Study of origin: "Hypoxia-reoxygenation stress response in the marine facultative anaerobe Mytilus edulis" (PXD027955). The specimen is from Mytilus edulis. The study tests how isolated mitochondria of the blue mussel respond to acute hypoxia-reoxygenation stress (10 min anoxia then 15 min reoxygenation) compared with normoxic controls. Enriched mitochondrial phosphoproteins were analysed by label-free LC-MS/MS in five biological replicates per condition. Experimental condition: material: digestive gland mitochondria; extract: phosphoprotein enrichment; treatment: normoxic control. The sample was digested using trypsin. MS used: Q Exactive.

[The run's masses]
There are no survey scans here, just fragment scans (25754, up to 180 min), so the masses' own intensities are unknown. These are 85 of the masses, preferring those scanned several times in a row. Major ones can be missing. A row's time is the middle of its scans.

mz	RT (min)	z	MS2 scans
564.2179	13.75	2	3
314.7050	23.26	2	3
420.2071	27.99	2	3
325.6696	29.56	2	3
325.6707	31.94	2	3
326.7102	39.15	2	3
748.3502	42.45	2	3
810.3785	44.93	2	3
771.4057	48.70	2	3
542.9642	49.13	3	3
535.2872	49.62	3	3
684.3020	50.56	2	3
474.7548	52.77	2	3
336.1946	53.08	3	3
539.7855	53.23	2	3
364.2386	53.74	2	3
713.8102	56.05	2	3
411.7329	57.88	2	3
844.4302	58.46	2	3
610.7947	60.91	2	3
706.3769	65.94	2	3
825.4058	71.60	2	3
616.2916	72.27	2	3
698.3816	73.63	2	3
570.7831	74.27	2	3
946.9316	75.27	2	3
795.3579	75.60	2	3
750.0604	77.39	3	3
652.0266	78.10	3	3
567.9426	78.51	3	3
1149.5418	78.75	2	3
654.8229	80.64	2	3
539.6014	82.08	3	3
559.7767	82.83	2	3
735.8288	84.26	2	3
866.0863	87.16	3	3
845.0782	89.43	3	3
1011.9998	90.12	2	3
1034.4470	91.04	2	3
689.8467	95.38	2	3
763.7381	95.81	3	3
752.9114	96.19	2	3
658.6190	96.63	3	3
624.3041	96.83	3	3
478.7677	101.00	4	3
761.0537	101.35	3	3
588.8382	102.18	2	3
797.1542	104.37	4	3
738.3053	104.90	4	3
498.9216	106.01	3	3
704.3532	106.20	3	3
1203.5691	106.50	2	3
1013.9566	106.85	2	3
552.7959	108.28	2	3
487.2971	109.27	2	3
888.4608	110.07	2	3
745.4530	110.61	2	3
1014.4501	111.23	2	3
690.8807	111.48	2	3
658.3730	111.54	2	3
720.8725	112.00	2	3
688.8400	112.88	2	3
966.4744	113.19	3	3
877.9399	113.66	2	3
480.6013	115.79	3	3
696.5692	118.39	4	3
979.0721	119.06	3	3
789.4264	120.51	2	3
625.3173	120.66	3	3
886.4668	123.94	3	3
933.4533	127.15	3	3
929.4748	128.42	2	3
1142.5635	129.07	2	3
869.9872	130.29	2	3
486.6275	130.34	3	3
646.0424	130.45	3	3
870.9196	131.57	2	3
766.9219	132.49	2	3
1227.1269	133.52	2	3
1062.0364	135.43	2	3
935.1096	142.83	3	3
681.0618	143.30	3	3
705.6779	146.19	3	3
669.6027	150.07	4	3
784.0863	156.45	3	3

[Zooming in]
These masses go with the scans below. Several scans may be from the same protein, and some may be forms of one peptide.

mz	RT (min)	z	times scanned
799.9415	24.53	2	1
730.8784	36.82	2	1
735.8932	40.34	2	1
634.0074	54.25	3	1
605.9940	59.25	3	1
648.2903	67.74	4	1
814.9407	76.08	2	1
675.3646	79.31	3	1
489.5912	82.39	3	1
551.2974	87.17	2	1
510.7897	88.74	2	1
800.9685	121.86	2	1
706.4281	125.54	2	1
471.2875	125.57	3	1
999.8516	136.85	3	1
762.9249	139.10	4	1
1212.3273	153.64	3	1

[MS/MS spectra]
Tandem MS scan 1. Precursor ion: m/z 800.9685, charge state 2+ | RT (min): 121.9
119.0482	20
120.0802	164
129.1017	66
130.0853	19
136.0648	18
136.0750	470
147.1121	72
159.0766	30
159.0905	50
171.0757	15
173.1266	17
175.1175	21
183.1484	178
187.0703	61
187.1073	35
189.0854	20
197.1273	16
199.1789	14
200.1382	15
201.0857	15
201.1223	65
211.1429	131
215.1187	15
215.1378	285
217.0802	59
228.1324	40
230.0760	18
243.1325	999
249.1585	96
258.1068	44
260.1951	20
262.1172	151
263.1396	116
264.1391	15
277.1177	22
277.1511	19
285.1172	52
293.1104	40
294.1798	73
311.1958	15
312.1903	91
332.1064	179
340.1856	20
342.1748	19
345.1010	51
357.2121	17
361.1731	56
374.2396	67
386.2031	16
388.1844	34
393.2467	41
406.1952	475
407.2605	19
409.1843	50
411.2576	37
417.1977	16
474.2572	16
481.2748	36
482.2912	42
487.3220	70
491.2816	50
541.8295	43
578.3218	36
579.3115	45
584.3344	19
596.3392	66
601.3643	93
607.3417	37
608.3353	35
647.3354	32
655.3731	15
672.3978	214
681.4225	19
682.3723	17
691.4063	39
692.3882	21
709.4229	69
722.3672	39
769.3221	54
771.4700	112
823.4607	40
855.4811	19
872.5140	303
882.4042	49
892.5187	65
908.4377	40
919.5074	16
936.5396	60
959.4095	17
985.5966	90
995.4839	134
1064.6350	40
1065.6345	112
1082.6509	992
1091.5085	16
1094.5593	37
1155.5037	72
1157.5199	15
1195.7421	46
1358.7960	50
Peptide: LEYLPITVANLNLK 0.99
Identified fragments: b2 at 243.1325 | y10 at 1082.6509 | b3 at 406.1952 | imm(Y) at 136.0750 | y8 at 872.5140 | a2 at 215.1378 | y6 at 672.3978 | int(LP-CO) at 183.1484 | int(LP) at 211.1429 | y10-NH3 at 1065.6345 | y7 at 771.4700 | int(YL-CO) at 249.1585 | y5 at 601.3643 | int(PIT) at 312.1903 | y9 at 985.5966 | int(PIT-H2O) at 294.1798 | y1 at 147.1121 | y4 at 487.3220 | y3 at 374.2396 | int(PITVAN) at 596.3392 | y1-H2O at 129.1017 | int(TV) at 201.1223 | y12 at 1358.7960 | y11 at 1195.7421 | y10++ at 541.8295 | int(PITVA) at 482.2912 | int(EY) at 293.1104 | y10-H2O at 1064.6350 | int(NL) at 228.1324 | int(PITV) at 411.2576 | b3-H2O at 388.1844 | y2 at 260.1951 | int(NLN) at 342.1748 | y5-NH3 at 584.3344 | int(YL) at 277.1511 | y8-NH3 at 855.4811 | y1-NH3 at 130.0853 | y3-NH3 at 357.2121 | int(TV-CO) at 173.1266 | int(TVAN) at 386.2031 | int(NL-CO) at 200.1382 | y6-NH3 at 655.3731

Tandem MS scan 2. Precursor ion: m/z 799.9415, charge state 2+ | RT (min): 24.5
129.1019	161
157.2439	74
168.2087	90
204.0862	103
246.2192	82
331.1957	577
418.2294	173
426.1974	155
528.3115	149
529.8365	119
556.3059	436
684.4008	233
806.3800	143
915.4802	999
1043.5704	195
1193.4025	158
Peptide: KDAQIKPGTEISPSK 0.90
Identified fragments: y9 at 915.4802 | y3 at 331.1957 | b5 at 556.3059 | b6 at 684.4008 | y10 at 1043.5704 | y4 at 418.2294 | y1-H2O at 129.1019 | b4-NH3 at 426.1974 | a5 at 528.3115

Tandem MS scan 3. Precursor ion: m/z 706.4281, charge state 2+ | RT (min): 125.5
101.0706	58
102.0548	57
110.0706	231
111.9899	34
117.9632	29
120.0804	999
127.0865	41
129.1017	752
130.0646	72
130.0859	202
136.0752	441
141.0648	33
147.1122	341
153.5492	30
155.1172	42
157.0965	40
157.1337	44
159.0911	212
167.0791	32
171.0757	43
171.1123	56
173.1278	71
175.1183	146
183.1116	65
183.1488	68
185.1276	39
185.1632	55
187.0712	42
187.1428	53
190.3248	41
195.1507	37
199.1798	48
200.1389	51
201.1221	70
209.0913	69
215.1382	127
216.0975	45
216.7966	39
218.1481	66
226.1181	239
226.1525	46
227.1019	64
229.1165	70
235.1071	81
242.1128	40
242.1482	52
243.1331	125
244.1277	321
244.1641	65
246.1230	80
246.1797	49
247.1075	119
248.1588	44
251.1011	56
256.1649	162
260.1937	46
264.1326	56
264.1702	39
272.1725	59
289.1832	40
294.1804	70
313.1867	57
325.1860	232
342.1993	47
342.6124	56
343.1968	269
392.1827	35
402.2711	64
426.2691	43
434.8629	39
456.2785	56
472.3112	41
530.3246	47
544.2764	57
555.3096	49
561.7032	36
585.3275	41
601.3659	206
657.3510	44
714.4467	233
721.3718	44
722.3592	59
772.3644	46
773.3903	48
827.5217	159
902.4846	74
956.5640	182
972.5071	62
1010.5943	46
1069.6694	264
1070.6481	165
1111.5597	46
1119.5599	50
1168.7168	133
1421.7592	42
Peptide: DKVLEILAQIAAK 0.99
Identified fragments: y1-H2O at 129.1017 | y1 at 147.1122 | b2 at 244.1277 | b3 at 343.1968 | y10 at 1069.6694 | b2-H2O at 226.1181 | y7 at 714.4467 | b3-H2O at 325.1860 | y6 at 601.3659 | y1-NH3 at 130.0859 | y9 at 956.5640 | int(IAA) at 256.1649 | y8 at 827.5217 | y11 at 1168.7168 | y2-NH3 at 201.1221 | y2 at 218.1481 | b2-NH3 at 227.1019 | y4 at 402.2711 | imm(Q) at 101.0706 | int(LAQ) at 313.1867 | imm(E) at 102.0548 | b4 at 456.2785 | y2-H2O at 200.1389 | y5 at 530.3246 | int(VLE) at 342.1993 | b9 at 1010.5943 | int(ILAQ) at 426.2691 | b5 at 585.3275 | y3 at 289.1832

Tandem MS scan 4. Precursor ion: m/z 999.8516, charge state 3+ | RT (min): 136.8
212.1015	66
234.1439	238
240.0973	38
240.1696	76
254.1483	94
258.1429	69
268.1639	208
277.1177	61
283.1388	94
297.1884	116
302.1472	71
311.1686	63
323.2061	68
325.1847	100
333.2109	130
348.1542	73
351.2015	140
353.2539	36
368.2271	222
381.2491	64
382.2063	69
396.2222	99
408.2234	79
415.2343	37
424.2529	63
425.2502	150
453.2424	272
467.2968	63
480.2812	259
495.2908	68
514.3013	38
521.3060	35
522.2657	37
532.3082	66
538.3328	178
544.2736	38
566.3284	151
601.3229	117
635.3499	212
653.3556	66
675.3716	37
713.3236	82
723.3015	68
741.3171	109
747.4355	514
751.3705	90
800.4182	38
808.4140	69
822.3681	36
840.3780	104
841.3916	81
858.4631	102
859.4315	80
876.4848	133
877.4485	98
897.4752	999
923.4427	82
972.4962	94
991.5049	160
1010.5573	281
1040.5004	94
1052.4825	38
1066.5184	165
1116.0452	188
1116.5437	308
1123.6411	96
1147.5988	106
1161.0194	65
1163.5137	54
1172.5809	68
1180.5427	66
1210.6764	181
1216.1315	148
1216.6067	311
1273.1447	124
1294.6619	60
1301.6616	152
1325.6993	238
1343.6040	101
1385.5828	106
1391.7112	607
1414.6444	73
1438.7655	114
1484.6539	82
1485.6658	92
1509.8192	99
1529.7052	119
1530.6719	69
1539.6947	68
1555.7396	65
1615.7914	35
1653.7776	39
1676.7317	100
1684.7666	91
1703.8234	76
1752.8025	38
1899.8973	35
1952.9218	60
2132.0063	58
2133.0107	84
Peptide: AGGPLGLSIVGGSDLSSHPFGVDEPGIFVSK selected as M+1 0.99
Identified fragments: y13 at 1391.7112 | y7 at 747.4355 | b24-H2O++ at 1116.5437 | b6 at 453.2424 | y4 at 480.2812 | y2 at 234.1439 | a5 at 368.2271 | b8-H2O at 635.3499 | int(GPL) at 268.1639 | y22++ at 1116.0452 | a7 at 538.3328 | y21++ at 1066.5184 | y9 at 991.5049 | b7 at 566.3284 | a6 at 425.2502 | y8 at 876.4848 | y3 at 333.2109 | y5++ at 297.1884 | y11 at 1147.5988 | y8-H2O at 858.4631 | int(GGPL) at 325.1847 | b5 at 396.2222 | b4 at 283.1388 | y21 isotope at 2133.0107 | int(PFG) at 302.1472 | int(GLS) at 258.1429 | y15++ at 808.4140 | y23++ at 1172.5809 | b8 at 653.3556 | int(GGP) at 212.1015 | int(PLGL) at 381.2491 | y12 at 1294.6619 | y21 at 2132.0063 | int(PGIFV) at 514.3013 | int(PGIF) at 415.2343 | y15 at 1615.7914

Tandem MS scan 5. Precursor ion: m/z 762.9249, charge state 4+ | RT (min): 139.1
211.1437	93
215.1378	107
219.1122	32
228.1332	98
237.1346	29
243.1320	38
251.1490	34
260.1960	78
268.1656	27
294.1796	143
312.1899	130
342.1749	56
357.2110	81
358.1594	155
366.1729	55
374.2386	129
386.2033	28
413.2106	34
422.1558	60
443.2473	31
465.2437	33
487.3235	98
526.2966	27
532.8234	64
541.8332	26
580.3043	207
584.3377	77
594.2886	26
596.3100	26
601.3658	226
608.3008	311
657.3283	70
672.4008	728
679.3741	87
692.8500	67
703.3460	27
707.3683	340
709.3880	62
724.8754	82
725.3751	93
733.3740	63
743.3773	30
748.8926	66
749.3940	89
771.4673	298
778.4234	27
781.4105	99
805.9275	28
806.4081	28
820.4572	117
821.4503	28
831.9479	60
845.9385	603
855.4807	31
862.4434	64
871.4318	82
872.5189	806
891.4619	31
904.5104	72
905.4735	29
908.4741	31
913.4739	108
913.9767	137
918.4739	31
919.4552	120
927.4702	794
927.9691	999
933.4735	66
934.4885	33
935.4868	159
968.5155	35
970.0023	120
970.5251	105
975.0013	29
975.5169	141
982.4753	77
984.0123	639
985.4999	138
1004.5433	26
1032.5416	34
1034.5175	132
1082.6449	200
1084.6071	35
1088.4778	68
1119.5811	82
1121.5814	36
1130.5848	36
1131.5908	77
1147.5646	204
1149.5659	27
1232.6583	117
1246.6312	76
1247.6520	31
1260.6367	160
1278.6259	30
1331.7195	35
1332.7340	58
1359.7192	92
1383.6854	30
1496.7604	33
Compared with scan 1, the neutral mass is about 1447.75 Da heavier. The peaks in common include that scan's y3, y4, y5, y6, y7, y8, y10 and y10++.
Peptide: LEDLHVLDVSGNRLEYLPITVANLNLK 0.99
Identified fragments: b16++ isotope at 927.9691 | y8 at 872.5189 | b16++ at 927.4702 | y6 at 672.4008 | b17++ at 984.0123 | b15++ at 845.9385 | b6 at 707.3683 | b5 at 608.3008 | y7 at 771.4673 | y5 at 601.3658 | a5 at 580.3043 | y10 at 1082.6449 | b8 at 935.4868 | b3 at 358.1594 | int(PIT-H2O) at 294.1796 | int(PIT) at 312.1899 | y3 at 374.2386 | b7 at 820.4572 | a2 at 215.1378 | b14++ at 781.4105 | int(NL) at 228.1332 | y4 at 487.3235 | b13++ isotope at 725.3751 | int(LP) at 211.1437 | a6 at 679.3741 | b13++ at 724.8754 | y3-NH3 at 357.2110 | y2 at 260.1960 | y5-NH3 at 584.3377 | y10-H2O++ at 532.8234 | int(NLN) at 342.1749 | int(DLH) at 366.1729 | b2 at 243.1320 | b10 at 1121.5814 | b20-H2O++ at 1130.5848 | int(ANLN) at 413.2106 | int(LH) at 251.1490 | b18++ at 1032.5416 | int(DLHV) at 465.2437 | b16-H2O++ at 918.4739 | y8-NH3 at 855.4807 | int(HV) at 237.1346 | b17-H2O++ at 975.0013 | int(TVAN) at 386.2033 | y10++ at 541.8332

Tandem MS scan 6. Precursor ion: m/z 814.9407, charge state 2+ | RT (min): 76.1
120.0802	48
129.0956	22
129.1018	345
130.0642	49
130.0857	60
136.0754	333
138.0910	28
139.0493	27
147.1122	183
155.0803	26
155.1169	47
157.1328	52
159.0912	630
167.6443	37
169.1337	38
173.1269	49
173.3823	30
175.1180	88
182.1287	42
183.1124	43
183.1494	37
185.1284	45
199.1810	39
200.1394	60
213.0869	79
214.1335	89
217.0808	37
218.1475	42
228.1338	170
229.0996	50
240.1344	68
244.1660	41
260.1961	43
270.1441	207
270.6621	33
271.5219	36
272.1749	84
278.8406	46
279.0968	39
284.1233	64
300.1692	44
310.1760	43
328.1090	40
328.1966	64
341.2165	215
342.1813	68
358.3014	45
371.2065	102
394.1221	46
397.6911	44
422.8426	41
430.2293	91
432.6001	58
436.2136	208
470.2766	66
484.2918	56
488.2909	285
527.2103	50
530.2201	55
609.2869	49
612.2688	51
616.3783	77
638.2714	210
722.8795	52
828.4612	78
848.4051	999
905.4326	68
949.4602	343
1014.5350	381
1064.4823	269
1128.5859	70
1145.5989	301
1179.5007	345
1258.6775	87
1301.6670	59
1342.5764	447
Peptide: ALWLSENQAKPMLK 0.99
Identified fragments: imm(W) at 159.0912 | y1-H2O at 129.1018 | y10 at 1145.5989 | y4 at 488.2909 | y1 at 147.1122 | b3 at 371.2065 | y11 at 1258.6775 | y5 at 616.3783 | y10-NH3 at 1128.5859 | int(PML) at 342.1813 | y4-H2O at 470.2766 | int(QAK) at 328.1966 | y1-NH3 at 130.0857 | b4 at 484.2918 | y12++ at 722.8795 | a2 at 157.1328 | b2 at 185.1284 | y2 at 260.1961

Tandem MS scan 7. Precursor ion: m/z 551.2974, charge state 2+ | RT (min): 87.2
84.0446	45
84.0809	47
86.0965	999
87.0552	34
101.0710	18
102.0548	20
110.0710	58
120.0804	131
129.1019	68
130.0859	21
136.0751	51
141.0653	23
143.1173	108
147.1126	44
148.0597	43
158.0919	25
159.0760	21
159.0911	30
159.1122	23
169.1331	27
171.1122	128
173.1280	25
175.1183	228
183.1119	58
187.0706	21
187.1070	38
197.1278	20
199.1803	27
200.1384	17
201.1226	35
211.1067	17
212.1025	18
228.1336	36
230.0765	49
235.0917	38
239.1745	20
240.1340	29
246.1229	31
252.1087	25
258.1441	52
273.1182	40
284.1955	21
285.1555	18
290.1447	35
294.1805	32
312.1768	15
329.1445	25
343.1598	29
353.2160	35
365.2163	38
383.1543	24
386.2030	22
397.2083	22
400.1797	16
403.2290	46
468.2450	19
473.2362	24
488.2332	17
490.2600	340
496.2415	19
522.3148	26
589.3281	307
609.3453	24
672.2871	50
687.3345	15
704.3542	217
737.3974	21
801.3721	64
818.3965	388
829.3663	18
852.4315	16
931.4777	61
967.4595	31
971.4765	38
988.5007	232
Peptide: LGLNDVSLDR 0.99
Identified fragments: imm(L/I) at 86.0965 | y7 at 818.3965 | y4 at 490.2600 | y5 at 589.3281 | y9 at 988.5007 | y1 at 175.1183 | y6 at 704.3542 | b2 at 171.1122 | a2 at 143.1173 | y7-NH3 at 801.3721 | y8 at 931.4777 | int(SL-H2O) at 183.1119 | int(ND) at 230.0765 | y3 at 403.2290 | y2-NH3 at 273.1182 | y9-NH3 at 971.4765 | int(VS) at 187.1070 | int(LN) at 228.1336 | y2 at 290.1447 | int(SL) at 201.1226 | imm(N) at 87.0552 | int(LND) at 343.1598 | int(SL-CO) at 173.1280 | int(NDV) at 329.1445 | y1-NH3 at 158.0919 | y4-NH3 at 473.2362 | int(VS-CO) at 159.1122 | y3-NH3 at 386.2030 | b3 at 284.1955 | b5-NH3 at 496.2415 | int(GLN) at 285.1555 | int(LN-CO) at 200.1384 | int(GLND) at 400.1797 | y6-NH3 at 687.3345

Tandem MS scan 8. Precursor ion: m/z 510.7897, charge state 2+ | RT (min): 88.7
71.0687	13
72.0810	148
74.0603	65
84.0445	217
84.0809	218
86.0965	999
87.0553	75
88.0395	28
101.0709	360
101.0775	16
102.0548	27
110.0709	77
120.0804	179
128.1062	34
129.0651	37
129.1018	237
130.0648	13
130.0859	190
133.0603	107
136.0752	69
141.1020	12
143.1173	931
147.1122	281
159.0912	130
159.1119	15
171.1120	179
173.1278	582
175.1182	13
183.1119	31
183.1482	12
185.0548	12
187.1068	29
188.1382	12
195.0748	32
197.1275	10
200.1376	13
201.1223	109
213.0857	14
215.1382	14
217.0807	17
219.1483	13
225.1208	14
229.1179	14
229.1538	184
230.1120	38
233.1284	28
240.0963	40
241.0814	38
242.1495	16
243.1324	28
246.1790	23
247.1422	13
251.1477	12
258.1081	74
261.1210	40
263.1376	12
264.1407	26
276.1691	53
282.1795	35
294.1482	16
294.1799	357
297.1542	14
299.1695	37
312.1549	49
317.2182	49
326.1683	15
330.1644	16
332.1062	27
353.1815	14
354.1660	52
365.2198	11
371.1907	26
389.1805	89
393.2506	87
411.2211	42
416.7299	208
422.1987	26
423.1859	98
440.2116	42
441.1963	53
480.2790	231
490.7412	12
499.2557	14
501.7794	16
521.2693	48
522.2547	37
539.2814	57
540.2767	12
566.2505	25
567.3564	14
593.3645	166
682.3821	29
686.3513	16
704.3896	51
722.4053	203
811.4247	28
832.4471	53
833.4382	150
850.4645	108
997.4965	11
Peptide: GLQELSVFK 0.99
Identified fragments: imm(L/I) at 86.0965 | a2 at 143.1173 | int(LS-CO) at 173.1278 | imm(Q) at 101.0709 | y2 at 294.1799 | y1 at 147.1122 | y1-H2O at 129.1018 | y4 at 480.2790 | imm(K-NH3) at 84.0809 | imm(E-H2O) at 84.0445 | y7-H2O++ at 416.7299 | y6 at 722.4053 | y1-NH3 at 130.0859 | b2 at 171.1120 | imm(F) at 120.0804 | y5 at 593.3645 | y7-NH3 at 833.4382 | imm(V) at 72.0810 | int(LS) at 201.1223 | y7 at 850.4645 | y3 at 393.2506 | int(QE) at 258.1081 | y7-H2O at 832.4471 | y2-H2O at 276.1691 | y6-H2O at 704.3896 | int(ELS-H2O) at 312.1549 | int(QE-H2O) at 240.0963 | int(QE-CO) at 230.1120 | b3 at 299.1695 | int(LS-H2O) at 183.1119 | int(SV) at 187.1068 | int(EL) at 243.1324 | imm(E) at 102.0548 | int(LQE) at 371.1907 | int(LQ) at 242.1495 | int(ELS) at 330.1644 | prec-H2O++ at 501.7794 | int(SV-CO) at 159.1119 | int(LQE-H2O) at 353.1815 | int(EL-CO) at 215.1382 | int(EL-H2O) at 225.1208 | int(VF-CO) at 219.1483 | int(VF) at 247.1422

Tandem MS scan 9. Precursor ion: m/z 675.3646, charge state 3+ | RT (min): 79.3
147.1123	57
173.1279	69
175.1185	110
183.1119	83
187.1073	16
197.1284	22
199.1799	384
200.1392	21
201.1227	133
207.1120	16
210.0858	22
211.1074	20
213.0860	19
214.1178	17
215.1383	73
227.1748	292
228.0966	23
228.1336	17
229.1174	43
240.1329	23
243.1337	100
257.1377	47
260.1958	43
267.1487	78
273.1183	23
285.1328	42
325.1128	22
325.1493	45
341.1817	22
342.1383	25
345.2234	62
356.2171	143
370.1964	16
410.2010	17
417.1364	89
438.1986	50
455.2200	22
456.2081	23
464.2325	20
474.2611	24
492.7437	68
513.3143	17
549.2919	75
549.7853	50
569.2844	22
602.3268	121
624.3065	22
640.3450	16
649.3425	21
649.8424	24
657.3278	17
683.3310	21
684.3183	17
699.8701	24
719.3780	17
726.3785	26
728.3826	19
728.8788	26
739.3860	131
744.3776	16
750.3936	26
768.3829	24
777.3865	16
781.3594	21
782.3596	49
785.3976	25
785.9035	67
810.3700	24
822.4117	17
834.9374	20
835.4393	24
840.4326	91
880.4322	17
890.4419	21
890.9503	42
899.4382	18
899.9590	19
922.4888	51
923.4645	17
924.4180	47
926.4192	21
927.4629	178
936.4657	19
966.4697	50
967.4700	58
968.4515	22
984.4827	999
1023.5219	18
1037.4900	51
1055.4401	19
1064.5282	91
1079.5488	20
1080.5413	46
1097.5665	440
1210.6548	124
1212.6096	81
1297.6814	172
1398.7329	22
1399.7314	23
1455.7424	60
Peptide: ILEVNGTSLIGSTHQEAVR 0.99
Identified fragments: y9 at 984.4827 | y10 at 1097.5665 | a2 at 199.1799 | b2 at 227.1748 | y8 at 927.4629 | y12 at 1297.6814 | b3 at 356.2171 | int(SL) at 201.1227 | y6 at 739.3860 | y11 at 1210.6548 | y5 at 602.3268 | y1 at 175.1185 | int(LE) at 243.1337 | y7 at 840.4326 | int(SL-H2O) at 183.1119 | y10++ at 549.2919 | int(LE-CO) at 215.1383 | int(SL-CO) at 173.1279 | y9++ at 492.7437 | y3 at 345.2234 | y14 at 1455.7424 | y9-NH3 at 967.4700 | y9-H2O at 966.4697 | y10-NH3 at 1080.5413 | int(EV) at 229.1174 | y17-NH3++ at 890.9503 | y14++ isotope at 728.8788 | y15++ at 785.3976 | y13++ at 699.8701 | y16++ isotope at 835.4393 | y4 at 474.2611 | y12++ isotope at 649.8424 | int(NGT) at 273.1183 | y13 isotope at 1399.7314 | y13 at 1398.7329 | y12++ at 649.3425 | y17-H2O++ at 890.4419 | y8++ at 464.2325 | y16++ at 834.9374 | y10-H2O at 1079.5488 | int(EV-H2O) at 211.1074 | y14++ at 728.3826 | y14-H2O++ at 719.3780 | y7-H2O at 822.4117 | int(VN) at 214.1178 | y6++ at 370.1964 | y12-H2O++ at 640.3450

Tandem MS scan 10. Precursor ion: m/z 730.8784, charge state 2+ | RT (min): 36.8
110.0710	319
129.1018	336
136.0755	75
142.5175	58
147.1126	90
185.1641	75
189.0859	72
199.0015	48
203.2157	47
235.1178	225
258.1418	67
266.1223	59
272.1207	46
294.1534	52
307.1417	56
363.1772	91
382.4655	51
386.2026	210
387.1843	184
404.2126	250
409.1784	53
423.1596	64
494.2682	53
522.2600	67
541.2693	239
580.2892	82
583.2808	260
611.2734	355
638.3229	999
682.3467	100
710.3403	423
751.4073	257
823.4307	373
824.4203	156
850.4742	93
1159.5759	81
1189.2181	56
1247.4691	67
Peptide: TSIDGHVIPHQEK 0.99
Identified fragments: y5 at 638.3229 | b7 at 710.3403 | b8 at 823.4307 | b6 at 611.2734 | y1-H2O at 129.1018 | imm(H) at 110.0710 | a6 at 583.2808 | y6 at 751.4073 | y3 at 404.2126 | y4 at 541.2693 | int(PH) at 235.1178 | y3-H2O at 386.2026 | y3-NH3 at 387.1843 | a7 at 682.3467 | y7 at 850.4742 | int(PHQ) at 363.1772 | y1 at 147.1126 | y10++ at 580.2892 | y10 at 1159.5759 | b2 at 189.0859 | y2-H2O at 258.1418 | int(HQ) at 266.1223 | y8++ at 494.2682 | int(DGHV) at 409.1784 | int(GHV) at 294.1534

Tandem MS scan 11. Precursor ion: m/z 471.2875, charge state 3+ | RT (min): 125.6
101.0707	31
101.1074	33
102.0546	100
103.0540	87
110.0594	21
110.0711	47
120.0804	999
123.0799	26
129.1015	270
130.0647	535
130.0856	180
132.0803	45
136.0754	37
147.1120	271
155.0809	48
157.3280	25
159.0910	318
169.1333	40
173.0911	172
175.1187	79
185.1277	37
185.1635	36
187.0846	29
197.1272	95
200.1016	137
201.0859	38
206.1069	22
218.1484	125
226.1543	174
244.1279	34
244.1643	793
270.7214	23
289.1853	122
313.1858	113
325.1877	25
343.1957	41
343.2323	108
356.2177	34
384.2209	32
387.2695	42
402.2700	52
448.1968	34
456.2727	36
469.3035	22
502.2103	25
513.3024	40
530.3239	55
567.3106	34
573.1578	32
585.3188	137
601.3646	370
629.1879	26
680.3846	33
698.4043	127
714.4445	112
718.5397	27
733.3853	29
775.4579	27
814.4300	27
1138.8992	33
The same neutral mass as scan 3, in a different charge state and at about the same time. Shared peaks include that scan's b5, y1, y2, y3, y4, y5, y6 and y7.
Peptide: DKVLEILAQIAAK 0.99
Identified fragments: y6 at 601.3646 | y1 at 147.1120 | y1-H2O at 129.1015 | y1-NH3 at 130.0856 | b5 at 585.3188 | b6 at 698.4043 | y2 at 218.1484 | y3 at 289.1853 | int(LAQ) at 313.1858 | y7 at 714.4445 | imm(E) at 102.0546 | y5 at 530.3239 | y4 at 402.2700 | b3 at 343.1957 | y5-NH3 at 513.3024 | b5-H2O at 567.3106 | b2 at 244.1279 | int(LEI) at 356.2177 | imm(K) at 101.1074 | int(AQIA) at 384.2209 | imm(Q) at 101.0707 | b3-H2O at 325.1877

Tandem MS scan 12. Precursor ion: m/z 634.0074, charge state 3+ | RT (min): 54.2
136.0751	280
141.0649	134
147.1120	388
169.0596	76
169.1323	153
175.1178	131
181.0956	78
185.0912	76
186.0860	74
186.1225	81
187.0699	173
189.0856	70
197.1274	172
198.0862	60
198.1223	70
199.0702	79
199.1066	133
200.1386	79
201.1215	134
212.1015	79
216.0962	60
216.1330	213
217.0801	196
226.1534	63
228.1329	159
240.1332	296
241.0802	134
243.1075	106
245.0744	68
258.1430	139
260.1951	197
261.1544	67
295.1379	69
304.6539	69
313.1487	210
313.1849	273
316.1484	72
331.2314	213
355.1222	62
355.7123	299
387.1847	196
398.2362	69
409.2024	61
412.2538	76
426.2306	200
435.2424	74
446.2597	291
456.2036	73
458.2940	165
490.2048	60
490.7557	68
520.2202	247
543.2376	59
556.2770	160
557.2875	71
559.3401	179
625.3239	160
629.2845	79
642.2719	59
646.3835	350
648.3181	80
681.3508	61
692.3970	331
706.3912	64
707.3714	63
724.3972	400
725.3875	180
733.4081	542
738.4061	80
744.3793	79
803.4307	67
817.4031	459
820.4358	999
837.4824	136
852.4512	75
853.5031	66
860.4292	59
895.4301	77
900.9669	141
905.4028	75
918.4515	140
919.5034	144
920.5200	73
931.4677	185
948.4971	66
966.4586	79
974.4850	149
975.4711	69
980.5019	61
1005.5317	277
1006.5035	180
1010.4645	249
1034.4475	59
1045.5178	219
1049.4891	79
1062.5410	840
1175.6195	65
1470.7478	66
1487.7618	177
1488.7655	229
Peptide: VPSKPTNIGGQSSSLDAIK selected as M+1 0.85
Identified fragments: y8 at 820.4358 | y11 at 1062.5410 | y7 at 733.4081 | b7 at 724.3972 | y1 at 147.1120 | y6 at 646.3835 | y4 at 446.2597 | y10 at 1005.5317 | int(PSK) at 313.1849 | y15 isotope at 1488.7655 | y11-NH3 at 1045.5178 | y3 at 331.2314 | int(PTN) at 313.1487 | int(PTNI) at 426.2306 | y2 at 260.1951 | int(SLDA) at 387.1847 | y9-NH3 at 931.4677 | y5 at 559.3401 | y15 at 1487.7618 | b2 at 197.1274 | int(PSKPTN) at 625.3239 | int(IGG) at 228.1329 | a2 at 169.1323 | b8 at 837.4824 | int(GGQ) at 243.1075 | y15++ at 744.3793 | b4 at 412.2538 | int(SLD) at 316.1484 | int(PTN-H2O) at 295.1379 | y9 at 948.4971 | y15-NH3 at 1470.7478 | y12 at 1175.6195 | b7-H2O at 706.3912 | b7-NH3 at 707.3714

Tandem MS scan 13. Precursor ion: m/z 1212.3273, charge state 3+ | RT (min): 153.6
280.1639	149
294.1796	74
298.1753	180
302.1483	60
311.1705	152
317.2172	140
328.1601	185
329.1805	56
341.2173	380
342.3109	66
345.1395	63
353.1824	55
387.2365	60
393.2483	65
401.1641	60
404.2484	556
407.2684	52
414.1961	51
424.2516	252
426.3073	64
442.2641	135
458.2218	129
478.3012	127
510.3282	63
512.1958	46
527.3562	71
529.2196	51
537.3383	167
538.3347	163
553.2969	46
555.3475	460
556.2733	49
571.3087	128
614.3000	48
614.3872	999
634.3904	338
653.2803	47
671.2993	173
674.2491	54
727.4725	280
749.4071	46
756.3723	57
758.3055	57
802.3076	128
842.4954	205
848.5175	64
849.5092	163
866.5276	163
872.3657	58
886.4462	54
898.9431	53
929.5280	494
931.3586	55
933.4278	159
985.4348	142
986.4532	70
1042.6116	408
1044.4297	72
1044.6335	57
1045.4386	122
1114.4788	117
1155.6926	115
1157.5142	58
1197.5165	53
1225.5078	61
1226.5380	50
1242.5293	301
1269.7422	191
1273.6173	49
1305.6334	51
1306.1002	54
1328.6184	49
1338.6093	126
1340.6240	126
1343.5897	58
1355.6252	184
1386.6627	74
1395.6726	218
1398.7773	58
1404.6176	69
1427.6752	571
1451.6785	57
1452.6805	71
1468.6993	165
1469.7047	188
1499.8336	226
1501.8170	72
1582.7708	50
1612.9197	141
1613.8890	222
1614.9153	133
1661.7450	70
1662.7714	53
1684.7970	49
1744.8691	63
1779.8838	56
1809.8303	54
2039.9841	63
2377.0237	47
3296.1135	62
Peptide: LLNLTPTIGNC[+57.0215]DNLQELIITENLLSDLPISIGK 0.85
Identified fragments: y6 at 614.3872 | y4 at 404.2484 | y9 at 929.5280 | b5 at 555.3475 | y10 at 1042.6116 | b3 at 341.2173 | b6-H2O at 634.3904 | y7 at 727.4725 | y14 at 1499.8336 | y8 at 842.4954 | y12 at 1269.7422 | int(PIS) at 298.1753 | b5-H2O at 537.3383 | b8 at 866.5276 | b8-NH3 at 849.5092 | int(NLT-H2O) at 311.1705 | int(PIS-H2O) at 280.1639 | y15 at 1612.9197 | y3 at 317.2172 | int(LNLT) at 442.2641 | int(ITEN) at 458.2218 | y11 at 1155.6926 | a5 at 527.3562 | b8-H2O at 848.5175 | int(TEN) at 345.1395 | y13 at 1398.7773 | int(NLT) at 329.1805
Likely also present: AAQGIDDIPFGITSNTDIFKEYEM[+15.9949]ESDGVALFK, 3+, precursor 1213.25. Ions: y2 at 294.1796 | b4 at 328.1601 | y4 at 478.3012 | b6 at 556.2733 | b7 at 671.2993

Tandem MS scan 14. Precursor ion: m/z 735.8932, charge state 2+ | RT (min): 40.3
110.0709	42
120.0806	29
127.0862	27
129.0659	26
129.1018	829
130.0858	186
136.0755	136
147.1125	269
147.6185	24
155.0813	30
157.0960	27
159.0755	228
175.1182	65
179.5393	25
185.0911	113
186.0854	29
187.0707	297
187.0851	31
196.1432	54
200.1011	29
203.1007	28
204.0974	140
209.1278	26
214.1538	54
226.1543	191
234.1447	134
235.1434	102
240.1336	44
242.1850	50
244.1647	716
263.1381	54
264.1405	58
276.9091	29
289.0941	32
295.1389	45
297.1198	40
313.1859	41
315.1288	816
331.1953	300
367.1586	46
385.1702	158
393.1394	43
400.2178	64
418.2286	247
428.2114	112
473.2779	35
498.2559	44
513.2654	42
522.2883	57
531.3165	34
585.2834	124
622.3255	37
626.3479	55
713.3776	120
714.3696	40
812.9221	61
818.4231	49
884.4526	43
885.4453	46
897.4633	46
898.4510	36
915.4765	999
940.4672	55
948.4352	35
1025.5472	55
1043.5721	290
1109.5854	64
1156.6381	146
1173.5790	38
Compared with scan 2, the neutral mass is about 128.10 Da lighter. The peaks in common include scan 2's y3, y4, y9 and y10. Moved by the same mass: that scan's b5 to 428.2114 (b4 here).
Peptide: DAQIKPGTEISPSK 0.99
Identified fragments: y9 at 915.4765 | y1-H2O at 129.1018 | b3 at 315.1288 | y3 at 331.1953 | b2 at 187.0707 | y10 at 1043.5721 | y1 at 147.1125 | y4 at 418.2286 | a2 at 159.0755 | int(KP) at 226.1543 | y1-NH3 at 130.0858 | int(PGTE) at 385.1702 | y2 at 234.1447 | int(PGTEIS) at 585.2834 | int(SP) at 185.0911 | b4 at 428.2114 | y4-H2O at 400.2178 | y10++ at 522.2883 | b9 at 940.4672 | int(IK) at 242.1850 | y8 at 818.4231 | y9-H2O at 897.4633 | int(PGTEI) at 498.2559 | y3-H2O at 313.1859 | b3-H2O at 297.1198 | y9-NH3 at 898.4510 | y5 at 531.3165 | int(PG) at 155.0813 | int(AQ) at 200.1011 | int(SP-CO) at 157.0960 | int(PG-CO) at 127.0862

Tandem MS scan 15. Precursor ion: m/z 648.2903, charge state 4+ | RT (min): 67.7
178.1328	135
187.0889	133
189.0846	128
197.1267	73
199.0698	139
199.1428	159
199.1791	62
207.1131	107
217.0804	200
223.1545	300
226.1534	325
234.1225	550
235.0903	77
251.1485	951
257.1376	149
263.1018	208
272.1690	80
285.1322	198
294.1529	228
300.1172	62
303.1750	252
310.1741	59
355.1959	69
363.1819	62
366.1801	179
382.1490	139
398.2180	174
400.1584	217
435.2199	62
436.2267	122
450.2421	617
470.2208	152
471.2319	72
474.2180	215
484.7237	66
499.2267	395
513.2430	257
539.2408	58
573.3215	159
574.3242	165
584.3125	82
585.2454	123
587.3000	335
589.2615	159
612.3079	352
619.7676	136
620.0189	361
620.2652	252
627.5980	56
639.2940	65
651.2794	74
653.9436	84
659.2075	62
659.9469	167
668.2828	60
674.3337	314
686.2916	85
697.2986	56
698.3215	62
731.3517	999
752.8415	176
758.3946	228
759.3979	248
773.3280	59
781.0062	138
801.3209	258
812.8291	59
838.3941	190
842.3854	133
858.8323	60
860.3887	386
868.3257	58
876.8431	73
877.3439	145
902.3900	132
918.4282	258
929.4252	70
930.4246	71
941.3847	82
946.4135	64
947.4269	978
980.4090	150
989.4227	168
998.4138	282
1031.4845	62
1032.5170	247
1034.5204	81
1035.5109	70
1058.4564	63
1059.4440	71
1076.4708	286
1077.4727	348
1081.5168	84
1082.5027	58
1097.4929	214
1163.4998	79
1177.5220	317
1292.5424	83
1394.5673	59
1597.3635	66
Peptide: IHFDVPKEDDTDTESEGSHFQR selected as M+1 0.99
Identified fragments: y6 at 731.3517 | y8 at 947.4269 | b2 at 251.1485 | y3 at 450.2421 | int(HFDV) at 499.2267 | y7 at 860.3887 | y21++++ isotope at 620.0189 | b5 at 612.3079 | y9 isotope at 1077.4727 | y4 at 587.3000 | int(PK) at 226.1534 | y10 at 1177.5220 | y5 at 674.3337 | a2 at 223.1545 | y9 at 1076.4708 | b4 at 513.2430 | y2 at 303.1750 | b16+++ at 620.2652 | y4++ at 294.1529 | int(HFD) at 400.1584 | y8++ at 474.2180 | int(FD) at 263.1018 | int(DT) at 217.0804 | int(HF) at 285.1322 | y6++ at 366.1801 | b3 at 398.2180 | y17++ at 989.4227 | y17+++ at 659.9469 | y10++ at 589.2615 | int(PKED) at 470.2208 | y17-H2O++ at 980.4090 | int(HF-CO) at 257.1376 | y15++ isotope at 877.3439 | int(DT-H2O) at 199.0698 | y21++++ at 619.7676 | y7-H2O at 842.3854 | int(DT-CO) at 189.0846 | int(PKEDD) at 585.2454 | int(PKEDDT) at 686.2916 | b9 at 1081.5168 | y11 at 1292.5424 | a5 at 584.3125 | y15++ at 876.8431 | int(VP) at 197.1267 | y8-H2O isotope at 930.4246 | y9-NH3 at 1059.4440 | y8-H2O at 929.4252 | int(PKE) at 355.1959 | y9-H2O at 1058.4564 | b18+++ at 668.2828 | y15-NH3++ at 868.3257 | y16+++ at 627.5980 | y12++ at 697.2986

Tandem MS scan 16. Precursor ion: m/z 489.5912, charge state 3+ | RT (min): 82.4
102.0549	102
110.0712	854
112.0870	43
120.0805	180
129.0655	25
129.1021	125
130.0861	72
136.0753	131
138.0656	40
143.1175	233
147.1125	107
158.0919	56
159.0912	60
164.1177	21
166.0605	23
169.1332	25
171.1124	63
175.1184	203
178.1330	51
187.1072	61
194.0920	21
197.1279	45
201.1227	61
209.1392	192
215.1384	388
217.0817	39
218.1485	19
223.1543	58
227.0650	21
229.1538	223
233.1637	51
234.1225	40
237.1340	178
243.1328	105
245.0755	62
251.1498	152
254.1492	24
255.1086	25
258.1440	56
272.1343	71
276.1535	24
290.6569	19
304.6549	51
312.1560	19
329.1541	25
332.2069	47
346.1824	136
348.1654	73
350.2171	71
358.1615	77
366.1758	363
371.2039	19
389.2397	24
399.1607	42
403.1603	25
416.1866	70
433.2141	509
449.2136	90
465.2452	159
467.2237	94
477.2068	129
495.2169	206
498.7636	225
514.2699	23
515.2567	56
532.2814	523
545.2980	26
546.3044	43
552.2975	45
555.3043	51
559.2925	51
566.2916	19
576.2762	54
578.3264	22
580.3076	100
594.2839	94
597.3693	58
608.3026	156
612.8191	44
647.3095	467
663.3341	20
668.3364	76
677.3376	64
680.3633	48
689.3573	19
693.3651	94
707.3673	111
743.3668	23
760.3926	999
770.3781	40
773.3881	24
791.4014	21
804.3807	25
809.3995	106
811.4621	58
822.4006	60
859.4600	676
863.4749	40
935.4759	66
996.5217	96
Compared with scan 5, this peptide measures about 1581.92 Da lighter. Shared peaks include that scan's b2, b3, b5, b6 and b8.
Peptide: LEDLHVLDVSGNR 0.99
Identified fragments: y7 at 760.3926 | imm(H) at 110.0712 | y8 at 859.4600 | y5 at 532.2814 | y4 at 433.2141 | y6 at 647.3095 | a2 at 215.1384 | int(DLH) at 366.1758 | y9++ at 498.7636 | int(EDLH) at 495.2169 | y1 at 175.1184 | int(HV-CO) at 209.1392 | int(HV) at 237.1340 | int(DLHV) at 465.2452 | b5 at 608.3026 | int(LH) at 251.1498 | y3 at 346.1824 | b6 at 707.3673 | b2 at 243.1328 | imm(E) at 102.0549 | a5 at 580.3076 | y9 at 996.5217 | b3 at 358.1615 | y12-H2O++ at 668.3364 | y2-NH3 at 272.1343 | int(LHV) at 350.2171 | y4-NH3 at 416.1866 | b8 at 935.4759 | y12++ at 677.3376 | int(ED) at 245.0755 | int(VS) at 187.1072 | int(LH-CO) at 223.1543 | y1-NH3 at 158.0919 | y5-NH3 at 515.2567 | b5++ at 304.6549 | y10++ at 555.3043 | y11++ at 612.8191 | y10-H2O++ at 546.3044 | imm(R-NH3) at 112.0870 | int(ED-CO) at 217.0817 | y3-NH3 at 329.1541 | y7-NH3 at 743.3668 | y5-H2O at 514.2699 | int(ED-H2O) at 227.0650 | b6-H2O at 689.3573

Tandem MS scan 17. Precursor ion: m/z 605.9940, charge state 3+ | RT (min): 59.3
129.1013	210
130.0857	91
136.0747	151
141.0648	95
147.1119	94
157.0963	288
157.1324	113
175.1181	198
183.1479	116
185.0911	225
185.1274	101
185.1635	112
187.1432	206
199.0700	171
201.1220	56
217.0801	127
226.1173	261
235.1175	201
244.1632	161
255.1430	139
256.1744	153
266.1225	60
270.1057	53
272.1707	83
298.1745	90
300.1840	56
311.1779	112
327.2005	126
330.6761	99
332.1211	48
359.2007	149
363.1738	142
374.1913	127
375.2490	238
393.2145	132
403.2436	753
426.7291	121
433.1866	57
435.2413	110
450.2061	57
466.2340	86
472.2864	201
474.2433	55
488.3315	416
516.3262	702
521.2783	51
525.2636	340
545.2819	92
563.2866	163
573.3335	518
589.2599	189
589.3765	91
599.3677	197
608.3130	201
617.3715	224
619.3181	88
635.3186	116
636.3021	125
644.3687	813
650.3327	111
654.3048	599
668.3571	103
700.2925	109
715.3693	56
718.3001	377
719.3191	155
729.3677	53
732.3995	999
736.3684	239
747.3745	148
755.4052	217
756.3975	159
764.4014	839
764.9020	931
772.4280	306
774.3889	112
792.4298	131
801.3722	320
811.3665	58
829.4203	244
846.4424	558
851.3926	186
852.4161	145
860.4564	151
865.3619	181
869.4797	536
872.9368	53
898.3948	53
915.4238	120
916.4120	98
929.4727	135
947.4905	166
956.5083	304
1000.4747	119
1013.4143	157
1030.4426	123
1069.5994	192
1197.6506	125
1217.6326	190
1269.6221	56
Peptide: SPLSPHQISPQATLSPR 0.99
Identified fragments: y6 at 644.3687 | y8 at 869.4797 | y5 at 573.3335 | y7 at 772.4280 | y9 at 956.5083 | a2 at 157.0963 | b2 at 185.0911 | y7-NH3 at 755.4052 | y4 at 472.2864 | y1 at 175.1181 | y10 at 1069.5994 | b9 at 947.4905 | int(PHQIS) at 563.2866 | b8 at 860.4564 | y3 at 359.2007 | b7 at 747.3745 | int(PHQ) at 363.1738 | y2-NH3 at 255.1430 | b9-H2O at 929.4727 | b7++ at 374.1913 | y11 at 1197.6506 | y8-NH3++ at 426.7291 | y8++ at 435.2413 | b3 at 298.1745 | b6 at 619.3181 | y2 at 272.1707 | int(SPHQ) at 450.2061 | b9++ at 474.2433 | b7-H2O at 729.3677

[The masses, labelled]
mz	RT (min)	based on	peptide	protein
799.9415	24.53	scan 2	KDAQIKPGTEISPSK	SCRIB (A0A8S3Q6B9)
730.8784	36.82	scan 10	TSIDGHVIPHQEK	SCRIB (A0A8S3Q6B9)
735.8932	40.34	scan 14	DAQIKPGTEISPSK	SCRIB (A0A8S3Q6B9)
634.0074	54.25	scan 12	VPSKPTNIGGQSSSLDAIK selected as M+1	SCRIB (A0A8S3Q6B9)
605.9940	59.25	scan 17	SPLSPHQISPQATLSPR	SCRIB (A0A8S3Q6B9)
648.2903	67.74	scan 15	IHFDVPKEDDTDTESEGSHFQR selected as M+1	SCRIB (A0A8S3Q6B9)
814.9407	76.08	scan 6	ALWLSENQAKPMLK	SCRIB (A0A8S3Q6B9)
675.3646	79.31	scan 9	ILEVNGTSLIGSTHQEAVR	SCRIB (A0A8S3Q6B9)
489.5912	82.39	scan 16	LEDLHVLDVSGNR	SCRIB (A0A8S3Q6B9)
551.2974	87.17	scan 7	LGLNDVSLDR	SCRIB (A0A8S3Q6B9)
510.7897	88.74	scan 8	GLQELSVFK	SCRIB (A0A8S3Q6B9)
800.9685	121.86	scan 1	LEYLPITVANLNLK	SCRIB (A0A8S3Q6B9)
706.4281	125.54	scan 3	DKVLEILAQIAAK	SCRIB (A0A8S3Q6B9)
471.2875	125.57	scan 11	DKVLEILAQIAAK	SCRIB (A0A8S3Q6B9)
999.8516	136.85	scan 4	AGGPLGLSIVGGSDLSSHPFGVDEPGIFVSK selected as M+1	SCRIB (A0A8S3Q6B9)
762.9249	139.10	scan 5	LEDLHVLDVSGNRLEYLPITVANLNLK	SCRIB (A0A8S3Q6B9)
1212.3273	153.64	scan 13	LLNLTPTIGNC[+57.0215]DNLQELIITENLLSDLPISIGK	SCRIB (A0A8S3Q6B9)

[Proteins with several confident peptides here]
- Scans 1, 2, 3, 4, 5, 6, 7, 8, 9, 10, 11, 12, 13, 14, 15, 16 and 17: 16 peptides of SCRIB (MEDL_5101, A0A8S3Q6B9). These scans cover residues 58-67, 203-235, 282-322, 379-400, 418-430, 610-622, 909-925, 1030-1060, 1117-1125, 1176-1194, 1276-1290 and 1529-1547 of its 1751 residues.